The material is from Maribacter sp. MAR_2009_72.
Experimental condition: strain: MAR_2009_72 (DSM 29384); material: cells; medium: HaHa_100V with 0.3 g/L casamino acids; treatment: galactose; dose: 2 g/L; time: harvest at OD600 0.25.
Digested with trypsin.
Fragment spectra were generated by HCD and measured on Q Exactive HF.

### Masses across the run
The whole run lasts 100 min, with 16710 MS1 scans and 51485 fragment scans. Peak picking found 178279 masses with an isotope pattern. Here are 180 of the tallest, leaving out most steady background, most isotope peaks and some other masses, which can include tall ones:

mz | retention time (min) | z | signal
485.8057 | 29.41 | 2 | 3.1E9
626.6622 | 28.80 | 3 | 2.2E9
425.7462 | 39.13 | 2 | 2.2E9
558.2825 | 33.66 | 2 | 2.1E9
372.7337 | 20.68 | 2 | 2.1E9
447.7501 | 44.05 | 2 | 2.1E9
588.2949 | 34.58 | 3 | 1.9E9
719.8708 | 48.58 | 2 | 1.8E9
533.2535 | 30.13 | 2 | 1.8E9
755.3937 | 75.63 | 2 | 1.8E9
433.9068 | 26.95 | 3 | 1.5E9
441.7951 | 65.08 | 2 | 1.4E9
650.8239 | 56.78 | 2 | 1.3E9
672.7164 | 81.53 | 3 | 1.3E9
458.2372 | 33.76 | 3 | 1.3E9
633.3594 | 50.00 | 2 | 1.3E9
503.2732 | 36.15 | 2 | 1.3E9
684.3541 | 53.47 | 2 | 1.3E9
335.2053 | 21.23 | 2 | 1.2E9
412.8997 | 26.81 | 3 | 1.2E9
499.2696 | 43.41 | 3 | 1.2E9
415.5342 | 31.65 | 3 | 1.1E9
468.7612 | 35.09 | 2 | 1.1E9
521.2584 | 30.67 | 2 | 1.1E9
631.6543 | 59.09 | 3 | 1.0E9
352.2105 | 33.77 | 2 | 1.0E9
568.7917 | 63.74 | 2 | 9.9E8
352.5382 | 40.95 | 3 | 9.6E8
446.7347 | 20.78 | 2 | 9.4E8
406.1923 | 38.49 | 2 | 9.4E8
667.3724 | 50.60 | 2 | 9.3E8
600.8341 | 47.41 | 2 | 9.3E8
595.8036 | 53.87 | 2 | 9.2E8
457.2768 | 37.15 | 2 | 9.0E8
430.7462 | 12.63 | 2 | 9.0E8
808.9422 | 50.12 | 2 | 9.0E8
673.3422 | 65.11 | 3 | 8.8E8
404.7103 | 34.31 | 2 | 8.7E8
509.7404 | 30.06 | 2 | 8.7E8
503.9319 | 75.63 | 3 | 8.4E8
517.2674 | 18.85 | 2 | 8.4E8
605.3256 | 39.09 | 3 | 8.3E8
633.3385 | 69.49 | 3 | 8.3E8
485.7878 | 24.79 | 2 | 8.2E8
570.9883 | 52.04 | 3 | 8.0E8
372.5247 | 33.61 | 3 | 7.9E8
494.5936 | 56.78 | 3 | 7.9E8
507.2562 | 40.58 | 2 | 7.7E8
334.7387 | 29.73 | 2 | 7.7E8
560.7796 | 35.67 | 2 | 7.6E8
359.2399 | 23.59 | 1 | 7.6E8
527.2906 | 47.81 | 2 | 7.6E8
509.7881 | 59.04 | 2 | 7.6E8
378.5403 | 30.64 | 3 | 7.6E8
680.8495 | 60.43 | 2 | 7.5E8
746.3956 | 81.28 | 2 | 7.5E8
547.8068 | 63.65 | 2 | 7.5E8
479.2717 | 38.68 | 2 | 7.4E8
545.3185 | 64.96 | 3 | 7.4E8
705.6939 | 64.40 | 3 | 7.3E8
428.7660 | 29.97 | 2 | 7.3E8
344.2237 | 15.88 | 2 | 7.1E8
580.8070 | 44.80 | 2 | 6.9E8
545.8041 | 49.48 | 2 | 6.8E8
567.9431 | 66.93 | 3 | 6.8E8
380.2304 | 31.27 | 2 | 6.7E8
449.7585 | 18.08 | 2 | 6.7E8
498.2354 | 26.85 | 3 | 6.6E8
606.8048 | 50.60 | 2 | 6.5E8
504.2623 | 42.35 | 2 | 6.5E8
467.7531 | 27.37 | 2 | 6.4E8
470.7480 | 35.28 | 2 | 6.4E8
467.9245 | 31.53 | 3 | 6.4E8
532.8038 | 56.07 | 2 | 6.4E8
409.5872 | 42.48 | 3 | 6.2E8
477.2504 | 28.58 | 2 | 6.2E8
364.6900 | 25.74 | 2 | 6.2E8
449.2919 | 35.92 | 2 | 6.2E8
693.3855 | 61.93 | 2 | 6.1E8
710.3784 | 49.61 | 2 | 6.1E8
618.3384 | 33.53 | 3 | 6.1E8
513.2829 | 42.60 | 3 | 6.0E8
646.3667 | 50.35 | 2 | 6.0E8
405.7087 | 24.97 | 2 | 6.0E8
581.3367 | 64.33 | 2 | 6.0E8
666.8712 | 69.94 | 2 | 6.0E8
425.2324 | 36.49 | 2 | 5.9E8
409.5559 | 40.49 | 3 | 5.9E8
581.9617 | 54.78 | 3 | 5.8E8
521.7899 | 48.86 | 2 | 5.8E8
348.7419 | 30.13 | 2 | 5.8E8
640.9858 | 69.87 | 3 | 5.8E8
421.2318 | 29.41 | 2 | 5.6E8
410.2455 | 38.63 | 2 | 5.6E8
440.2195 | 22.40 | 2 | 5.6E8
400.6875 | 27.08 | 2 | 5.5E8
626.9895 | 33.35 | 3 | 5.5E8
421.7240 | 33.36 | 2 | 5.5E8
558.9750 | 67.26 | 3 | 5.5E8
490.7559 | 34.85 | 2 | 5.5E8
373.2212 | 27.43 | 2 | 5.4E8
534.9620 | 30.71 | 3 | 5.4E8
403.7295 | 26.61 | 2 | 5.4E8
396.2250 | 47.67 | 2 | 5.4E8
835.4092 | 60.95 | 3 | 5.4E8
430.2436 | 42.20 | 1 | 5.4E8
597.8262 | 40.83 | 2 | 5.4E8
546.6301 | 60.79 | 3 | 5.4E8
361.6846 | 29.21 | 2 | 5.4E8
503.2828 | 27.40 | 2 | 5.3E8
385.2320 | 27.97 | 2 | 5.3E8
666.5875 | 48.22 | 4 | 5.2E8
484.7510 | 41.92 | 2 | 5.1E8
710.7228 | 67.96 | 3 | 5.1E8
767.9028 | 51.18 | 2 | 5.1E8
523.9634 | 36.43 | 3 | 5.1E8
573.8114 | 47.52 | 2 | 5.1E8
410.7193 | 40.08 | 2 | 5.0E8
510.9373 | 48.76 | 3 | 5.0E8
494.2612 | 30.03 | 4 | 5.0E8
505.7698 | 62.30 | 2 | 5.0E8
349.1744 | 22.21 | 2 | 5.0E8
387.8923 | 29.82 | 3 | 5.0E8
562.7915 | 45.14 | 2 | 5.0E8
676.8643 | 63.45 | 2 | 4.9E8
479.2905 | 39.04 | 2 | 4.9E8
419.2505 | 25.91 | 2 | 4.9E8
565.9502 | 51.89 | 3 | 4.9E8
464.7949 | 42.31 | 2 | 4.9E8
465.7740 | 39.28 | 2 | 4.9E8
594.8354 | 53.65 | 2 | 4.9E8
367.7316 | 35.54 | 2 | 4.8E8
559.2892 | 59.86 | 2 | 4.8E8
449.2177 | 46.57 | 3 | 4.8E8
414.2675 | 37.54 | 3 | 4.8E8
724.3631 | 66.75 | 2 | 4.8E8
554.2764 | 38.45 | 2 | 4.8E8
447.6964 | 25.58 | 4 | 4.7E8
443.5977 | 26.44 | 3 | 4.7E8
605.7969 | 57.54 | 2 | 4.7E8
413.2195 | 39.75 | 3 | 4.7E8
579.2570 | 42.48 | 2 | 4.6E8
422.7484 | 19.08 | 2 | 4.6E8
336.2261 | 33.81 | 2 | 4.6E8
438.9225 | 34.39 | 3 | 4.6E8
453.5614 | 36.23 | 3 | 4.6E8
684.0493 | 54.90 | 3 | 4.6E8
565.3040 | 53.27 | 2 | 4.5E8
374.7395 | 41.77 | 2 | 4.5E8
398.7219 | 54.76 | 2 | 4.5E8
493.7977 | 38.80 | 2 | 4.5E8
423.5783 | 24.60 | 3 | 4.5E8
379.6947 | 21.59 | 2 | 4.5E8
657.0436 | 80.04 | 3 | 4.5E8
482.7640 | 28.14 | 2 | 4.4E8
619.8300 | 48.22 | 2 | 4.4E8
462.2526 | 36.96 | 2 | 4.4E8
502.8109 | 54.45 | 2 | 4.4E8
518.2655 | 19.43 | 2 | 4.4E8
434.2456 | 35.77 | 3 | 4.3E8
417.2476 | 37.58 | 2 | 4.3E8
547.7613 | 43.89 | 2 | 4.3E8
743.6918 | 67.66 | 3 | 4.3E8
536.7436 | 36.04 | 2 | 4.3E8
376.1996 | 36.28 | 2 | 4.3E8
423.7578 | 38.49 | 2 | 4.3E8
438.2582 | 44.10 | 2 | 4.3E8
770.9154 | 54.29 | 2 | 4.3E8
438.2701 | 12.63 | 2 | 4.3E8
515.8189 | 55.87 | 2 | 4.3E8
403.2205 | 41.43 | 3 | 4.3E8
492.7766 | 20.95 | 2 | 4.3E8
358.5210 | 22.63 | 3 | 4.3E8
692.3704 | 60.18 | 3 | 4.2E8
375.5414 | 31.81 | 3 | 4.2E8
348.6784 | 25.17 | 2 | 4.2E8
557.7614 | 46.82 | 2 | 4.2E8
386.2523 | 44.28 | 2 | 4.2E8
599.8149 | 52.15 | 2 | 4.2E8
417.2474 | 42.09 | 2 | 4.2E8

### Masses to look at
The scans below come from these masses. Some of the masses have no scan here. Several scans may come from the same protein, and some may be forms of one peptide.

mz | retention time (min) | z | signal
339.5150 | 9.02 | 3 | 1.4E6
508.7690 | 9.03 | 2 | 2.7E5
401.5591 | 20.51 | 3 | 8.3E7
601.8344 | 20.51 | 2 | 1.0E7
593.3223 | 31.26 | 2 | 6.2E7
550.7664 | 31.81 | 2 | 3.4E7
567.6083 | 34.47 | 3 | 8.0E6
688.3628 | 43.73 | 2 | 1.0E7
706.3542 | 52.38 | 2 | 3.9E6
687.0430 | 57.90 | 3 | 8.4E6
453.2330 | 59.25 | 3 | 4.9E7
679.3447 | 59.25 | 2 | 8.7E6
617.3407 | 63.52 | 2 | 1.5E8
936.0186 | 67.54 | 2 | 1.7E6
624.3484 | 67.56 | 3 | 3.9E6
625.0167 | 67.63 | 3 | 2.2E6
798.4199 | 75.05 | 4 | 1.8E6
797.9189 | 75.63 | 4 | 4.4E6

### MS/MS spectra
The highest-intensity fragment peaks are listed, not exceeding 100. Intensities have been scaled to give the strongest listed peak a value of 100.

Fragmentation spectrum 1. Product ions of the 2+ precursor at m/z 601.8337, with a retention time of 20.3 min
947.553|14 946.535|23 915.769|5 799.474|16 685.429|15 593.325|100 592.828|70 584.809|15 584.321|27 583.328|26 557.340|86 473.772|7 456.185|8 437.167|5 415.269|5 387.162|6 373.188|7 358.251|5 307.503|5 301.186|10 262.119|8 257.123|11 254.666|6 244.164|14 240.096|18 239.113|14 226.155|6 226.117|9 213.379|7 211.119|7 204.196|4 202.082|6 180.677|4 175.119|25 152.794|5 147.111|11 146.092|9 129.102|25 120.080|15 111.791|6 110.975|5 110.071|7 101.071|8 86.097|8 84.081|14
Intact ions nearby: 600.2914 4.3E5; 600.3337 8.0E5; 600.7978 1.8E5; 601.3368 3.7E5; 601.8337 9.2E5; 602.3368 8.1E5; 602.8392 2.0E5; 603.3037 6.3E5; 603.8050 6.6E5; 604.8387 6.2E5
Sequence: QQFNKPSVVR (99%)
Interpreted peaks: 175.119 is y(1), 557.340 is y(5), 685.429 is y(6), 799.474 is y(7), 946.535 is y(8), 473.772 is y(8) 2+, 257.123 is b(2), 239.113 is b(2)-H2O, 240.096 is b(2)-NH3, 387.162 is b(3)-NH3, 101.071 is a(1), 592.828 is precursor-H2O 2+, 593.325 is precursor-NH3 2+, 226.155 is int. KP, 262.119 is int. FN, 84.081 is immonium K-NH3, 120.080 is immonium F

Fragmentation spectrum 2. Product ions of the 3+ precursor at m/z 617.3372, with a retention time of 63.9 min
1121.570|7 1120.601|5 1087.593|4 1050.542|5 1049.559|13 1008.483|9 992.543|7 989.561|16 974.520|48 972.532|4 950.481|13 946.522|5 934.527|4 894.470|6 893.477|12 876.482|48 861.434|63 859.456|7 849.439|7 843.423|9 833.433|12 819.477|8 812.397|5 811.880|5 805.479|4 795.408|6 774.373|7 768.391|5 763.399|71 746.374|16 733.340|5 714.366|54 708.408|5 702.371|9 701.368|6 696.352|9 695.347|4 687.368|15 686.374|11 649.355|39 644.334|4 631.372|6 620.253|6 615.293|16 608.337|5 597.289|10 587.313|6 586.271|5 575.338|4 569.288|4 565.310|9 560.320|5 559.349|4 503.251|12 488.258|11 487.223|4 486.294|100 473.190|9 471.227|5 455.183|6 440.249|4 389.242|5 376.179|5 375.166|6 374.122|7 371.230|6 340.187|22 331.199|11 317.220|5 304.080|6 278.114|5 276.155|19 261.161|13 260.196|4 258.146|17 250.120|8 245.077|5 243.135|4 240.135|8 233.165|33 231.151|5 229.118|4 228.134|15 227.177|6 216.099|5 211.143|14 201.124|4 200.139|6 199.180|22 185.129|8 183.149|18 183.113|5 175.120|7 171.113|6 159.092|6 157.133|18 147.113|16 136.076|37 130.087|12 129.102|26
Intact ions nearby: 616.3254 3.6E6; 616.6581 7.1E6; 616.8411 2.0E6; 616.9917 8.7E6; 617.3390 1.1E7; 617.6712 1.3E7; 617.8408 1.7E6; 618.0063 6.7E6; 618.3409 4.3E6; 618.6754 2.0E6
Sequence: KIEDEVFLINYPIEK (99%)
Interpreted peaks: 147.113 is y(1), 276.155 is y(2), 389.242 is y(3), 486.294 is y(4), 649.355 is y(5), 763.399 is y(6), 876.482 is y(7), 989.561 is y(8), 371.230 is b(3), 615.293 is b(5), 714.366 is b(6), 861.434 is b(7), 974.520 is b(8), 1087.593 is b(9), 129.102 is y(1)-H2O, 130.087 is y(1)-NH3, 258.146 is y(2)-H2O, 746.374 is y(6)-NH3, 859.456 is y(7)-NH3, 972.532 is y(8)-NH3, 597.289 is b(5)-H2O, 696.352 is b(6)-H2O, 843.423 is b(7)-H2O, 686.374 is a(6), 946.522 is a(8), 183.149 is int. PI-CO, 199.180 is int. LI-CO, 200.139 is int. IN-CO, 201.124 is int. EV-CO, 211.143 is int. PI, 227.177 is int. LI, 228.134 is int. IN, 229.118 is int. EV, 233.165 is int. FL-CO, 243.135 is int. IE, 245.077 is int. ED, 250.120 is int. NY-CO, 261.161 is int. FL, 278.114 is int. NY, 340.187 is int. PIE, 374.122 is int. EDE, 375.166 is int. NYP, 473.190 is int. EDEV, 503.251 is int. YPIE, 136.076 is immonium Y

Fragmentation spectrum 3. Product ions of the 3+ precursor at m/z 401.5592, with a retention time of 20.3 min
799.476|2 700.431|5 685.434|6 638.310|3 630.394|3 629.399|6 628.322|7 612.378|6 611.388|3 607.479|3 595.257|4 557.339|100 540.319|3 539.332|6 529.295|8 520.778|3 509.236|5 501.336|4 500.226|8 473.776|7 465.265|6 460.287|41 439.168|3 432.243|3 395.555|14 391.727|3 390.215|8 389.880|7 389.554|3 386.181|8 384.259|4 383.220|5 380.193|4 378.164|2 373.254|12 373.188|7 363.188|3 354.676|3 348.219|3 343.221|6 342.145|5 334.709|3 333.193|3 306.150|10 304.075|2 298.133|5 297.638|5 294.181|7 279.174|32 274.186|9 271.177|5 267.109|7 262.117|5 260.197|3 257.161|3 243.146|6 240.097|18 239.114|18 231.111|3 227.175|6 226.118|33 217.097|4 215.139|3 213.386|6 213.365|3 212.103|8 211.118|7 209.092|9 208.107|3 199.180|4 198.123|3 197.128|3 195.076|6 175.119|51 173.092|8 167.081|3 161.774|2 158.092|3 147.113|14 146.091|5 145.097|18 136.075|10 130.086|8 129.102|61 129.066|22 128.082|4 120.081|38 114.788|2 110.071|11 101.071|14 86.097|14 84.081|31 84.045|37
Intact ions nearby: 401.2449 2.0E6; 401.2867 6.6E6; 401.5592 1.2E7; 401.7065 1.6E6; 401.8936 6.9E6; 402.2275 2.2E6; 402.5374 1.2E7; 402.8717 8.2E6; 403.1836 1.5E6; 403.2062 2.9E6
The same neutral mass as scan 1, in a different charge state and at about the same time. Shared peaks include scan 1's y(1), y(5), y(6), y(7) and y(8) 2+.
Sequence: QQFNKPSVVR (99%)
Interpreted peaks: 175.119 is y(1), 274.186 is y(2), 373.254 is y(3), 460.287 is y(4), 557.339 is y(5), 279.174 is y(5) 2+, 685.434 is y(6), 343.221 is y(6) 2+, 799.476 is y(7), 473.776 is y(8) 2+, 158.092 is y(1)-NH3, 257.161 is y(2)-NH3, 539.332 is y(5)-H2O, 334.709 is y(6)-NH3 2+, 391.727 is y(7)-NH3 2+, 465.265 is y(8)-NH3 2+, 529.295 is y(9)-NH3 2+, 239.114 is b(2)-H2O, 240.097 is b(2)-NH3, 386.181 is b(3)-H2O, 500.226 is b(4)-H2O, 628.322 is b(5)-H2O, 363.188 is b(6)-H2O 2+, 101.071 is a(1), 395.555 is precursor-H2O 3+, 243.146 is int. NK, 262.117 is int. FN, 390.215 is int. FNK, 84.045 is immonium Q-NH3, 84.081 is immonium K-NH3, 120.081 is immonium F

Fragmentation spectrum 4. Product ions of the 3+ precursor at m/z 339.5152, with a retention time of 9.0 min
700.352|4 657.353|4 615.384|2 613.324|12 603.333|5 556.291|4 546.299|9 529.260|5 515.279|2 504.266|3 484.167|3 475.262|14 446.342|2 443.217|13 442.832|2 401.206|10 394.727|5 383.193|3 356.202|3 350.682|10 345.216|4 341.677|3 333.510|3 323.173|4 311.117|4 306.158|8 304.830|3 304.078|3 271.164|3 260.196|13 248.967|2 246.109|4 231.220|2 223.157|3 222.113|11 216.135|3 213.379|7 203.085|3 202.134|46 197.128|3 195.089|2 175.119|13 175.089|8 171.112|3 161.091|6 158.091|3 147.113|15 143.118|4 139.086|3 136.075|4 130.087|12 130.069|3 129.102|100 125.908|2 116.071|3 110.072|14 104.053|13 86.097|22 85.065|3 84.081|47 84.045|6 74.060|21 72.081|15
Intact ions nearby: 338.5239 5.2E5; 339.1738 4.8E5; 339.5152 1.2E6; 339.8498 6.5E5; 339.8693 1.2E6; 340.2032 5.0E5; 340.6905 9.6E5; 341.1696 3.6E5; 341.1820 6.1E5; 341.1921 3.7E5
Sequence: SKTSGIHMR (98%)
Interpreted peaks: 175.119 is y(1), 306.158 is y(2), 443.217 is y(3), 222.113 is y(3) 2+, 613.324 is y(5), 700.352 is y(6), 350.682 is y(6) 2+, 401.206 is y(7) 2+, 216.135 is b(2), 158.091 is y(1)-NH3, 341.677 is y(6)-H2O 2+, 333.510 is precursor-H2O 3+, 246.109 is int. TSG, 74.060 is immonium T, 84.081 is immonium K-NH3, 86.097 is immonium L/I, 104.053 is immonium M, 110.072 is immonium H

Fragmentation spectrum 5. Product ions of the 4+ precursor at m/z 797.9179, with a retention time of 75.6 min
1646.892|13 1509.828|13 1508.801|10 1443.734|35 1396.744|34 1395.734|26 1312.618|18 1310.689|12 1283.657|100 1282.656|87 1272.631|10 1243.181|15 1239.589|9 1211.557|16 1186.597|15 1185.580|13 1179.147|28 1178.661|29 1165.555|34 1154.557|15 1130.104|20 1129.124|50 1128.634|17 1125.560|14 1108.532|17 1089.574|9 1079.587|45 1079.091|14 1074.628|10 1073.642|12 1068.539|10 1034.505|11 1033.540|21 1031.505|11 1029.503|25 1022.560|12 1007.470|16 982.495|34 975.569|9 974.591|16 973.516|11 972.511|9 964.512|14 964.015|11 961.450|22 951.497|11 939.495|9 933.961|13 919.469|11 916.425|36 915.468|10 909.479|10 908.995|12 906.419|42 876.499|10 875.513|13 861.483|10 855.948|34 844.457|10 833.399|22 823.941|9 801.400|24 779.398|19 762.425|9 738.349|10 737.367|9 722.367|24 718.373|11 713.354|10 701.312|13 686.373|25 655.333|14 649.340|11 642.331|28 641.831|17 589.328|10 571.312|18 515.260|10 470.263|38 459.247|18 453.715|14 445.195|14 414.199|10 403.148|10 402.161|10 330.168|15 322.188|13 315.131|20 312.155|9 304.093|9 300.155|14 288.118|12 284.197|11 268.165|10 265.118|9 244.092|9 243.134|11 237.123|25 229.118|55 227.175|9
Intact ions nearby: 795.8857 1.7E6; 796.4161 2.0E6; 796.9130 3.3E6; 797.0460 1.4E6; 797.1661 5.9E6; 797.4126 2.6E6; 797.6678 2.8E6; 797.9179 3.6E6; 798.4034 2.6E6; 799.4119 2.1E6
Sequence: AIDQADVIILATPPGFRPYHFEYAINAGK picked at isotope +1 (50%)
Interpreted peaks: 933.961 is y(16) 2+, 982.495 is y(17) 2+, 655.333 is y(17) 3+, 1068.539 is y(19) 2+, 300.155 is b(3), 713.354 is b(7), 1079.587 is b(20)-H2O 2+

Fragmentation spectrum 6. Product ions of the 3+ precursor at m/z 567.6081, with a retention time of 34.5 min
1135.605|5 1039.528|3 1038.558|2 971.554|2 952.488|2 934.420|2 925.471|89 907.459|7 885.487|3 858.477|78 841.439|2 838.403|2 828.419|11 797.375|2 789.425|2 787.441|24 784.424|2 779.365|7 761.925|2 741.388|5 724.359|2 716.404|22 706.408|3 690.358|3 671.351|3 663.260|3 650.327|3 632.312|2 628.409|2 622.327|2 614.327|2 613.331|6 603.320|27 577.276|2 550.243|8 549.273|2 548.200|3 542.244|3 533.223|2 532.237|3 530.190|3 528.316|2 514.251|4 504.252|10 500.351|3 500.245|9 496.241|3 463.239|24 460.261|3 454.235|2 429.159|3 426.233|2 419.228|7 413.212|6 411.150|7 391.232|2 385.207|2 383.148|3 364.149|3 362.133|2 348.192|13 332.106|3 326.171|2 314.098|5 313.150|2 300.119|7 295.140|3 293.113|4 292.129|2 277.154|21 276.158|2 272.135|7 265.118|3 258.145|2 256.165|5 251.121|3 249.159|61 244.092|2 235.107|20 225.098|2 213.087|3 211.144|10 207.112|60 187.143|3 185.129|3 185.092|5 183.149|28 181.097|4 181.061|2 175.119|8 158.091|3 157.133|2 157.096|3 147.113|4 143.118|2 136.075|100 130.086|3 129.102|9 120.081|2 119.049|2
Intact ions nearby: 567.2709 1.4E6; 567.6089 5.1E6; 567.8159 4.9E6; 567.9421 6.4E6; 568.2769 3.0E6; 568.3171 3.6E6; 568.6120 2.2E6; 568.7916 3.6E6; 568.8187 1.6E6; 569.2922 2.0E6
Sequence: AYESDPIPSQISHEK (99%)
Interpreted peaks: 147.113 is y(1), 276.158 is y(2), 413.212 is y(3), 207.112 is y(3) 2+, 500.245 is y(4), 613.331 is y(5), 741.388 is y(6), 828.419 is y(7), 925.471 is y(8), 463.239 is y(8) 2+, 1038.558 is y(9), 1135.605 is y(10), 235.107 is b(2), 364.149 is b(3), 663.260 is b(6), 129.102 is y(1)-H2O, 130.086 is y(1)-NH3, 258.145 is y(2)-H2O, 724.359 is y(6)-NH3, 907.459 is y(8)-H2O, 454.235 is y(8)-H2O 2+, 548.200 is b(5)-H2O, 157.096 is int. PS-CO, 183.149 is int. PI-CO, 185.092 is int. PS, 211.144 is int. PI, 213.087 is int. DP, 225.098 is int. SH, 265.118 is int. YE-CO, 293.113 is int. YE, 295.140 is int. PSQ-H2O, 300.119 is int. SDP, 313.150 is int. PSQ, 314.098 is int. ESD-H2O, 326.171 is int. DPI, 332.106 is int. ESD, 426.233 is int. IPSQ, 429.159 is int. ESDP, 650.327 is int. PSQISH, 136.075 is immonium Y
Probably co-isolated: YIAAIVNNTR, 2+, precursor 567.82. Ions: 175.119 is y(1), 277.154 is b(2), 348.192 is b(3), 419.228 is b(4), 504.252 is y(4), 603.320 is y(5), 716.404 is y(6), 787.441 is y(7), 858.477 is y(8)

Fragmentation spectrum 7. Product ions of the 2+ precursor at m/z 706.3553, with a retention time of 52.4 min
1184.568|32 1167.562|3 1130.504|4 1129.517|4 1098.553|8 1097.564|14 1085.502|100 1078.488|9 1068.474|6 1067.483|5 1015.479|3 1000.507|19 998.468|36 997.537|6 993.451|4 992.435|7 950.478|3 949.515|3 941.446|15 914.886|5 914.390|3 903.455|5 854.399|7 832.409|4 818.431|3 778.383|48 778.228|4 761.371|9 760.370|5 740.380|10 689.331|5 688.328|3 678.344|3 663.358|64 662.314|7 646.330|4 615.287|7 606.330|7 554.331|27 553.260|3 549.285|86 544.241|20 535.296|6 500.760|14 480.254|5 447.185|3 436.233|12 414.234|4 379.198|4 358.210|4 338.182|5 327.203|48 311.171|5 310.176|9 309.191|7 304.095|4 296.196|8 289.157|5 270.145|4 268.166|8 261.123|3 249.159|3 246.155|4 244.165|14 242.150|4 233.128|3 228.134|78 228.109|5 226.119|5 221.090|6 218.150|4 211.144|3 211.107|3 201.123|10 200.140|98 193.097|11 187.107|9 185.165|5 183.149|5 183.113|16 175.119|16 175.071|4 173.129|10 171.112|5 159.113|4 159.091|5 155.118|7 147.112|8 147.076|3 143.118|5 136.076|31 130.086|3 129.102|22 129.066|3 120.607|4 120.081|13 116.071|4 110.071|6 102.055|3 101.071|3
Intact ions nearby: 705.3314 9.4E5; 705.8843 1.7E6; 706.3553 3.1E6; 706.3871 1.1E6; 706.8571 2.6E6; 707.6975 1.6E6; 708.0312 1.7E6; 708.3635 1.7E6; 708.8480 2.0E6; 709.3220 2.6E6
Sequence: NLVSGYN(+0.98)GAVFNR (99%)
Interpreted peaks: 175.119 is y(1), 436.233 is y(3), 535.296 is y(4), 606.330 is y(5), 663.358 is y(6), 778.383 is y(7), 941.446 is y(8), 998.468 is y(9), 1085.502 is y(10), 1184.568 is y(11), 228.134 is b(2), 327.203 is b(3), 414.234 is b(4), 646.330 is y(6)-NH3, 1067.483 is y(10)-H2O, 1068.474 is y(10)-NH3, 211.107 is b(2)-NH3, 309.191 is b(3)-H2O, 310.176 is b(3)-NH3, 200.140 is a(2), 101.071 is int. GA-CO, 129.066 is int. GA, 143.118 is int. AV-CO, 159.113 is int. VS-CO, 171.112 is int. AV, 187.107 is int. VS, 193.097 is int. GY-CO, 221.090 is int. GY, 120.081 is immonium F, 136.076 is immonium Y

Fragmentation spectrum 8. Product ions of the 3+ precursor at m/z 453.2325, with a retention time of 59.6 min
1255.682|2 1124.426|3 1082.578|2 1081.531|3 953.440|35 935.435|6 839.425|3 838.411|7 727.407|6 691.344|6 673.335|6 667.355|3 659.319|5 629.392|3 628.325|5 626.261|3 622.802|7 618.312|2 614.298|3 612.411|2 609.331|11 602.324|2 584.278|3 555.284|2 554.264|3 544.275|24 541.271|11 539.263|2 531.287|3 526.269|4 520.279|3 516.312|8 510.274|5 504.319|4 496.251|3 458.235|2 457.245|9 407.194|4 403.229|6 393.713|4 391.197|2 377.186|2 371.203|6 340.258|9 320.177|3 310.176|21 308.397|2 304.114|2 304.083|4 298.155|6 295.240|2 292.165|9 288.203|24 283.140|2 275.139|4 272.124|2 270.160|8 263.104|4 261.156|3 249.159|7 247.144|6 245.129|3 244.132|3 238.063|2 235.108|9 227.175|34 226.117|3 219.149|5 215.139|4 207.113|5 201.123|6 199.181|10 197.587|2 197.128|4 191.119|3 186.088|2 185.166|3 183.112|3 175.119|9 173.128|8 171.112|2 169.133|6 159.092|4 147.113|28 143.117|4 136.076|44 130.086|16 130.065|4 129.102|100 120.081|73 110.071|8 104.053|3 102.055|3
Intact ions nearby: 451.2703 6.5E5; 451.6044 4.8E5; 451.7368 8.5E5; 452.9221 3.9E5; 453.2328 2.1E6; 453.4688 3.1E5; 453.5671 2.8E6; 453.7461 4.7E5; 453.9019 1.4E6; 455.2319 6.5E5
Sequence: IYKDFFSFYK (99%)
Interpreted peaks: 147.113 is y(1), 310.176 is y(2), 457.245 is y(3), 544.275 is y(4), 691.344 is y(5), 838.411 is y(6), 953.440 is y(7), 1081.531 is y(8), 541.271 is y(8) 2+, 622.802 is y(9) 2+, 520.279 is b(4), 129.102 is y(1)-H2O, 130.086 is y(1)-NH3, 292.165 is y(2)-H2O, 526.269 is y(4)-H2O, 673.335 is y(5)-H2O, 935.435 is y(7)-H2O, 249.159 is a(2), 207.113 is int. FS-CO, 235.108 is int. FS, 263.104 is int. DF, 391.197 is int. KDF, 407.194 is int. YKD, 554.264 is int. YKDF, 120.081 is immonium F, 136.076 is immonium Y

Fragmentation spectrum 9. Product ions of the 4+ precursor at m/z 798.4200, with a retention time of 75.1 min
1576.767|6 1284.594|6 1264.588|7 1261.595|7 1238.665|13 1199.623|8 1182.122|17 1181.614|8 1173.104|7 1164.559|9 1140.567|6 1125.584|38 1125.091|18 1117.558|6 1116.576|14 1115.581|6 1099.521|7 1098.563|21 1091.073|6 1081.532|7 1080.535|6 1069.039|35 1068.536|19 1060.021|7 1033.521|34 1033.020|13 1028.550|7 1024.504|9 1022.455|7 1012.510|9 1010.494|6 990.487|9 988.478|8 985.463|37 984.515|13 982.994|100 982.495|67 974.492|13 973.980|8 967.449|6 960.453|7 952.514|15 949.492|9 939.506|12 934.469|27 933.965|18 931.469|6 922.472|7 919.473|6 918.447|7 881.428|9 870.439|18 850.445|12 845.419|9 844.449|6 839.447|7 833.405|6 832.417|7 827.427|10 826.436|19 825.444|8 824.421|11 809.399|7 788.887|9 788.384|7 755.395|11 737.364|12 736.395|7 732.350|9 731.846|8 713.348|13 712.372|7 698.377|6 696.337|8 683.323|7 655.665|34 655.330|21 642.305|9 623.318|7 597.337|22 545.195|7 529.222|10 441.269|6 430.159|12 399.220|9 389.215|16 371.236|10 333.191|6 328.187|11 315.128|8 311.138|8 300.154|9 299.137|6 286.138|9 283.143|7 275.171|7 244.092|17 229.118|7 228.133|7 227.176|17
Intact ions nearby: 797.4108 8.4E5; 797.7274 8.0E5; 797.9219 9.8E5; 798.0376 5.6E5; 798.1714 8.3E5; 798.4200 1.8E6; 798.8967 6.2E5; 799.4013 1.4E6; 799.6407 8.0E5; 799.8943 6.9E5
Sequence: AIDQADVIILATPPGFRPYHFEYAINAGK picked at isotope +3 (90%)
Interpreted peaks: 275.171 is y(3), 389.215 is y(4), 736.395 is y(7), 1012.510 is y(9), 933.965 is y(16) 2+, 982.495 is y(17) 2+, 655.330 is y(17) 3+, 1033.020 is y(18) 2+, 1068.536 is y(19) 2+, 1125.091 is y(20) 2+, 1181.614 is y(21) 2+, 300.154 is b(3), 713.348 is b(7), 826.436 is b(8), 939.506 is b(9), 696.337 is y(12)-H2O 2+, 973.980 is y(17)-NH3 2+, 1024.504 is y(18)-NH3 2+, 1060.021 is y(19)-NH3 2+, 1116.576 is y(20)-NH3 2+, 1173.104 is y(21)-NH3 2+, 809.399 is b(8)-NH3, 922.472 is b(9)-NH3, 286.138 is int. ADV, 315.128 is int. DQA, 328.187 is int. DVI, 399.220 is int. ADVI, 430.159 is int. DQAD, 441.269 is int. DVII, 655.665 is y(17) 3+ M+1, 934.469 is y(16) 2+ M+1, 982.994 is y(17) 2+ M+1, 1033.521 is y(18) 2+ M+1, 1069.039 is y(19) 2+ M+1, 1125.584 is y(20) 2+ M+1, 1182.122 is y(21) 2+ M+1

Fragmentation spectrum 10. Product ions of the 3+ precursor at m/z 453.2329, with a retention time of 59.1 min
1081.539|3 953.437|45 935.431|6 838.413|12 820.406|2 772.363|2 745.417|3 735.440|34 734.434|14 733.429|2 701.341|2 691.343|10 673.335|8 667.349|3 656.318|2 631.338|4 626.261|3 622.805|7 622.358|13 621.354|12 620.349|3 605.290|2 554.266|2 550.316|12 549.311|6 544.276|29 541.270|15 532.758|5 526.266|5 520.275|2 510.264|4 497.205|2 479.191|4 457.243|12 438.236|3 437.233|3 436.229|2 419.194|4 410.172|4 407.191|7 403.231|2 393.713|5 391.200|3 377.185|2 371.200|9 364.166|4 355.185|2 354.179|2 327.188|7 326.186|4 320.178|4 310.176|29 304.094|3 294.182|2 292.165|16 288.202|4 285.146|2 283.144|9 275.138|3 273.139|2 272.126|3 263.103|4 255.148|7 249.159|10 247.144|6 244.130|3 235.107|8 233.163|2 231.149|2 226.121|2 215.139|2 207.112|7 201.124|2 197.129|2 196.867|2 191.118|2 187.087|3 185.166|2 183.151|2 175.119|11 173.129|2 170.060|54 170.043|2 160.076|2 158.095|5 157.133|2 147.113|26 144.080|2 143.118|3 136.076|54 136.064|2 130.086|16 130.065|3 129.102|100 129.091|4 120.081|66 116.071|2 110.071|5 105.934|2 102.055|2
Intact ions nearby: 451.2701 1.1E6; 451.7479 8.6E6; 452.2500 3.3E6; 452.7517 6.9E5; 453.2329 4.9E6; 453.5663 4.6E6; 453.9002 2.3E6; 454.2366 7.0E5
Same precursor as scan 8. Shared peaks include scan 8's y(3), y(4), y(5), y(6), y(7), y(8), y(8) 2+ and y(9) 2+.
Sequence: IYKDFFSFYK (99%)
Interpreted peaks: 147.113 is y(1), 310.176 is y(2), 457.243 is y(3), 544.276 is y(4), 691.343 is y(5), 838.413 is y(6), 953.437 is y(7), 1081.539 is y(8), 541.270 is y(8) 2+, 622.805 is y(9) 2+, 520.275 is b(4), 667.349 is b(5), 129.102 is y(1)-H2O, 130.086 is y(1)-NH3, 292.165 is y(2)-H2O, 526.266 is y(4)-H2O, 673.335 is y(5)-H2O, 820.406 is y(6)-H2O, 935.431 is y(7)-H2O, 532.758 is y(8)-NH3 2+, 249.159 is a(2), 207.112 is int. FS-CO, 235.107 is int. FS, 244.130 is int. KD, 263.103 is int. DF, 391.200 is int. KDF, 407.191 is int. YKD, 410.172 is int. DFF, 497.205 is int. DFFS, 120.081 is immonium F, 136.076 is immonium Y

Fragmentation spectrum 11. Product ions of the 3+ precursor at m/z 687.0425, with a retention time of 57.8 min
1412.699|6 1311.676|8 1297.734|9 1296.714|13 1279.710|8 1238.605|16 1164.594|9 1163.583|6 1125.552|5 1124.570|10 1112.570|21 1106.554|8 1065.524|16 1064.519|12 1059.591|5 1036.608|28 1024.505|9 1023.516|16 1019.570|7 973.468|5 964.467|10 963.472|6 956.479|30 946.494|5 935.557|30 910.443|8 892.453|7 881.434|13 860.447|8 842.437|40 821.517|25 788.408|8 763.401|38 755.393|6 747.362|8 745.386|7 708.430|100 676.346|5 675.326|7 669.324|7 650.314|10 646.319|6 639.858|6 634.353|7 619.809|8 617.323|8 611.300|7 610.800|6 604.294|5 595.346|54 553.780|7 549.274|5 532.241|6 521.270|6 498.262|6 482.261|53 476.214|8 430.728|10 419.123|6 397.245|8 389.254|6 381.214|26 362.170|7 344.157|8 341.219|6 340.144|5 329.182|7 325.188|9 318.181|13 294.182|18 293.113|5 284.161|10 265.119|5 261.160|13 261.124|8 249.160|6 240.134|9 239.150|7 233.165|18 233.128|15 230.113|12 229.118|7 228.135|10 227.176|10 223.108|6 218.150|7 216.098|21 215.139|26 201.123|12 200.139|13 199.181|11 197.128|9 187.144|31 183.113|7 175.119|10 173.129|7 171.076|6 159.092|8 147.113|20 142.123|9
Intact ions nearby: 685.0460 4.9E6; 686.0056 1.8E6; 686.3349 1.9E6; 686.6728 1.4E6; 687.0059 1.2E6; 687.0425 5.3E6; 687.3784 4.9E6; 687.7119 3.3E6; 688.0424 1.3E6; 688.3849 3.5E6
Sequence: ITQKYEPYTNILITSFK (99%)
Interpreted peaks: 147.113 is y(1), 294.182 is y(2), 381.214 is y(3), 482.261 is y(4), 595.346 is y(5), 708.430 is y(6), 821.517 is y(7), 935.557 is y(8), 1036.608 is y(9), 1296.714 is y(11), 215.139 is b(2), 634.353 is b(5), 763.401 is b(6), 860.447 is b(7), 430.728 is b(7) 2+, 1023.516 is b(8), 1124.570 is b(9), 1238.605 is b(10), 619.809 is b(10) 2+, 676.346 is b(11) 2+, 1019.570 is y(9)-NH3, 1279.710 is y(11)-NH3, 639.858 is y(11)-H2O 2+, 197.128 is b(2)-H2O, 325.188 is b(3)-H2O, 617.323 is b(5)-NH3, 745.386 is b(6)-H2O, 842.437 is b(7)-H2O, 1106.554 is b(9)-H2O, 553.780 is b(9)-H2O 2+, 610.800 is b(10)-H2O 2+, 611.300 is b(10)-NH3 2+, 187.144 is a(2), 199.181 is int. IL-CO, 200.139 is int. NI-CO, 216.098 is int. TN, 227.176 is int. IL, 228.135 is int. NI, 230.113 is int. TQ, 233.128 is int. PY-CO, 261.124 is int. PY, 265.119 is int. YT, 293.113 is int. YE, 329.182 is int. TNI, 341.219 is int. NIL, 362.170 is int. PYT, 476.214 is int. PYTN, 521.270 is int. TQKY

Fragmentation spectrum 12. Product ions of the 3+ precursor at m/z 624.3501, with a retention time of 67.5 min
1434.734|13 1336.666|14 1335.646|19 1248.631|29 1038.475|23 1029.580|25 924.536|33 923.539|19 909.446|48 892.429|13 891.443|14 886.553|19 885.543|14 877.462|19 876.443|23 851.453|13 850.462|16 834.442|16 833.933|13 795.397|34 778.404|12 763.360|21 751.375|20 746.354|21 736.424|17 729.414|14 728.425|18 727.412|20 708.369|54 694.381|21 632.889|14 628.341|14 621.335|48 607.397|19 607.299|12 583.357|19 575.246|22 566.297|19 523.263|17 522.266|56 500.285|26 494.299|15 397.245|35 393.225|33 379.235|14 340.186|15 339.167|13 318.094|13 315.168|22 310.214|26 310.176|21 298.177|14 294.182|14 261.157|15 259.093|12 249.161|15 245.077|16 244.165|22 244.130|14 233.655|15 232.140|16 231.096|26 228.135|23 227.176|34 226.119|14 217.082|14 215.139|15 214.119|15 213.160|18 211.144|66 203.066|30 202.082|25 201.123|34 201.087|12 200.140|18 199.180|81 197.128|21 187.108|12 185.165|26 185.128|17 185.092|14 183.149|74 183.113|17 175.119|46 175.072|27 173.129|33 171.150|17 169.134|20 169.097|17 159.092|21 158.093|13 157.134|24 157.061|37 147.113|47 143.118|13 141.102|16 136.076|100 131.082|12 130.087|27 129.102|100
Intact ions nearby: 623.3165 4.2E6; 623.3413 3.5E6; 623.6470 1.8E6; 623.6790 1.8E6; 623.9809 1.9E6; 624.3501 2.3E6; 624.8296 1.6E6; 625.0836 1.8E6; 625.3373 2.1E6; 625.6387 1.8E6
Sequence: IIPIVSPLENSSVEFAR (99%)
Interpreted peaks: 175.119 is y(1), 393.225 is y(3), 522.266 is y(4), 621.335 is y(5), 708.369 is y(6), 795.397 is y(7), 909.446 is y(8), 1038.475 is y(9), 1248.631 is y(11), 1335.646 is y(12), 1434.734 is y(13), 227.176 is b(2), 158.093 is y(1)-NH3, 891.443 is y(8)-H2O, 892.429 is y(8)-NH3, 199.180 is a(2), 298.177 is int. SPL, 310.214 is int. PIV, 340.186 is int. PLE, 397.245 is int. PIVS, 494.299 is int. PIVSP

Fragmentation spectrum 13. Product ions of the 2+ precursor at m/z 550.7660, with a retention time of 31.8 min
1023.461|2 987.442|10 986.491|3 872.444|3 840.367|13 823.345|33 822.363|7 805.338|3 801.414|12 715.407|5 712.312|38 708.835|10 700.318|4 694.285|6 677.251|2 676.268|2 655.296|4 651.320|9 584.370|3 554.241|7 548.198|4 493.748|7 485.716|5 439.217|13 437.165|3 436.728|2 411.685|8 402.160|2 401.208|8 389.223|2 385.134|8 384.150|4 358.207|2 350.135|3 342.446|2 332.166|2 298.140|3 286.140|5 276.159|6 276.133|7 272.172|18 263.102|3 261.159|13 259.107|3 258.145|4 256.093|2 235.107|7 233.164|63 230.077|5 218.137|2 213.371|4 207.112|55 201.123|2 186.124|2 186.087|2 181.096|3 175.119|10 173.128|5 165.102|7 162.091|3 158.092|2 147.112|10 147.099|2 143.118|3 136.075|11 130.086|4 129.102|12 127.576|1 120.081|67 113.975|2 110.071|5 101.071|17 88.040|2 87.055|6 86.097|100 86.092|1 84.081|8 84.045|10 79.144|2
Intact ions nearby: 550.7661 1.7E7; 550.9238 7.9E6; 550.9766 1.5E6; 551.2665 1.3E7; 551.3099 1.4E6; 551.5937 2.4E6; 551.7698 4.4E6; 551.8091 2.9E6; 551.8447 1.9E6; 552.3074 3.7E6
Sequence: IFQGTDYEK (99%)
Interpreted peaks: 147.112 is y(1), 276.159 is y(2), 439.217 is y(3), 554.241 is y(4), 655.296 is y(5), 712.312 is y(6), 840.367 is y(7), 987.442 is y(8), 261.159 is b(2), 389.223 is b(3), 129.102 is y(1)-H2O, 130.086 is y(1)-NH3, 258.145 is y(2)-H2O, 822.363 is y(7)-H2O, 823.345 is y(7)-NH3, 411.685 is y(7)-H2O 2+, 485.716 is y(8)-NH3 2+, 233.164 is a(2), 158.092 is int. QG-CO, 186.087 is int. QG, 276.133 is int. FQ, 402.160 is int. QGTD, 437.165 is int. GTDY, 84.045 is immonium E-H2O, 84.081 is immonium K-NH3, 86.097 is immonium L/I, 88.040 is immonium D, 101.071 is immonium Q, 120.081 is immonium F, 136.075 is immonium Y

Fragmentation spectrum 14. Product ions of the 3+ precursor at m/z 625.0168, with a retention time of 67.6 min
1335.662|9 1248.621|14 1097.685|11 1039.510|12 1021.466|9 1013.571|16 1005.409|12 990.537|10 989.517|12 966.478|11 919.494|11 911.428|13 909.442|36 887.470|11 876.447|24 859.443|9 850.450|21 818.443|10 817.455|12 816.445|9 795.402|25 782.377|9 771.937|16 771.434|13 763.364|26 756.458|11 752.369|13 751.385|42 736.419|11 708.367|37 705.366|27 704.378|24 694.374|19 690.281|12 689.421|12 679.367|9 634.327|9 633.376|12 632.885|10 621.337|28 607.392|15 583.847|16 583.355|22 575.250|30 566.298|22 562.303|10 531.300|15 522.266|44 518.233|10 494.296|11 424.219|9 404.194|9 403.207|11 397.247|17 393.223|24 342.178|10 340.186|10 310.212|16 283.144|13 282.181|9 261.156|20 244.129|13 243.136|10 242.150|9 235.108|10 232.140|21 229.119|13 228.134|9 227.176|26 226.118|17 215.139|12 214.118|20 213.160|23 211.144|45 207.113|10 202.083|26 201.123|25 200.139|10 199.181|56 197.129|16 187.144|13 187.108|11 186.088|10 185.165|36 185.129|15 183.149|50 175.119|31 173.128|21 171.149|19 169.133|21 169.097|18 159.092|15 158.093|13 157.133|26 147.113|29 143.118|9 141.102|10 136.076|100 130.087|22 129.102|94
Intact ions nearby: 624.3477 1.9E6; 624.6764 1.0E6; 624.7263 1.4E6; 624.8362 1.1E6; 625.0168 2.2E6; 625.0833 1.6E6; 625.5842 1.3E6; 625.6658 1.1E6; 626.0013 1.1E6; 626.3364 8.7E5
Sequence: IIPIVSPLENSSVEFAR picked at isotope +2 (99%)
Interpreted peaks: 175.119 is y(1), 393.223 is y(3), 522.266 is y(4), 621.337 is y(5), 708.367 is y(6), 795.402 is y(7), 909.442 is y(8), 1248.621 is y(11), 1335.662 is y(12), 227.176 is b(2), 158.093 is y(1)-NH3, 1021.466 is y(9)-NH3, 199.181 is a(2)

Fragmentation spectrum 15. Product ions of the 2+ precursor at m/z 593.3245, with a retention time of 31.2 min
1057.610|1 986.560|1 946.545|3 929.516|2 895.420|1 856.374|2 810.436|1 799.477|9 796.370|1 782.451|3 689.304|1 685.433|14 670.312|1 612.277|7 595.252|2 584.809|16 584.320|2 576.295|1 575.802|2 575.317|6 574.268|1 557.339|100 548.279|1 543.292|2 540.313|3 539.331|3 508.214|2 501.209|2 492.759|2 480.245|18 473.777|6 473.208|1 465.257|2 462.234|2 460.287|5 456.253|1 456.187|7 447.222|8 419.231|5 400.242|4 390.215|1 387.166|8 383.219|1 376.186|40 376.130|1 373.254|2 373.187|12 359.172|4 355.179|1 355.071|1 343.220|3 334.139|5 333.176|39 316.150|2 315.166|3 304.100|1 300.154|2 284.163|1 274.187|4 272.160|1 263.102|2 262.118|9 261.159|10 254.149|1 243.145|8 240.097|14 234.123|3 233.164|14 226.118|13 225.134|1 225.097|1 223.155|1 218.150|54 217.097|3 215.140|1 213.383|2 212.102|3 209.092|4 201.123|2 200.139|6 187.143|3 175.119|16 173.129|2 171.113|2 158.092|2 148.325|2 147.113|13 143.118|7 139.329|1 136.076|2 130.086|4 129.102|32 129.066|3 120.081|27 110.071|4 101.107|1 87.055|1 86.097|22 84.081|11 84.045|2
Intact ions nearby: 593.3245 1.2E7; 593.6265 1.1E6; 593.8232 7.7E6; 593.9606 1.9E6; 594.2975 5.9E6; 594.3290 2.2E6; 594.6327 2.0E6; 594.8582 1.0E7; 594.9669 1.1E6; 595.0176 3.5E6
Against scan 1, the neutral mass is about 17.02 Da lighter. The peaks in common include that scan's y(1), y(5), y(6), y(7), y(8) and y(8) 2+. Shifted by that mass: scan 1's b(2) to 240.097.
Sequence: (-17.03)-QQFNKPSVVR (99%)
Interpreted peaks: 175.119 is y(1), 274.187 is y(2), 373.254 is y(3), 460.287 is y(4), 557.339 is y(5), 685.433 is y(6), 343.220 is y(6) 2+, 799.477 is y(7), 400.242 is y(7) 2+, 946.545 is y(8), 473.777 is y(8) 2+, 240.097 is b(2), 387.166 is b(3), 501.209 is b(4), 158.092 is y(1)-NH3, 539.331 is y(5)-H2O, 540.313 is y(5)-NH3, 782.451 is y(7)-NH3, 929.516 is y(8)-NH3, 612.277 is b(5)-NH3, 84.045 is a(1), 212.102 is a(2), 359.172 is a(3), 584.320 is precursor-H2O 2+, 584.809 is precursor-NH3 2+, 390.215 is int. FNK, 84.081 is immonium K-NH3, 87.055 is immonium N, 101.107 is immonium K, 120.081 is immonium F

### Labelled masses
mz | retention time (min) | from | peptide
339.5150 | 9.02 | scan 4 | SKTSGIHMR
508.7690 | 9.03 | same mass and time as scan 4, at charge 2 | SKTSGIHMR
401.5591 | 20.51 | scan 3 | QQFNKPSVVR
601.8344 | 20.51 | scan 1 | QQFNKPSVVR
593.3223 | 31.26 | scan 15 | (-17.03)-QQFNKPSVVR
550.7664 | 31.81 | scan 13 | IFQGTDYEK
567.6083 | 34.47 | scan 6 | AYESDPIPSQISHEK
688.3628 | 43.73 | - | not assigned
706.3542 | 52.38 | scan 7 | NLVSGYN(+0.98)GAVFNR
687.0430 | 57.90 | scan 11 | ITQKYEPYTNILITSFK
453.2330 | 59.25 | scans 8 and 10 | IYKDFFSFYK
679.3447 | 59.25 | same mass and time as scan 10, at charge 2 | IYKDFFSFYK
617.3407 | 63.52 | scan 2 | KIEDEVFLINYPIEK
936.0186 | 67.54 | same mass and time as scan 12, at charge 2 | IIPIVSPLENSSVEFAR
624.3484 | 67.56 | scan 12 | IIPIVSPLENSSVEFAR
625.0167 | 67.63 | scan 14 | IIPIVSPLENSSVEFAR picked at isotope +2
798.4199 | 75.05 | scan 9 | AIDQADVIILATPPGFRPYHFEYAINAGK picked at isotope +3
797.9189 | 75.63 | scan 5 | AIDQADVIILATPPGFRPYHFEYAINAGK picked at isotope +1 (only a guess)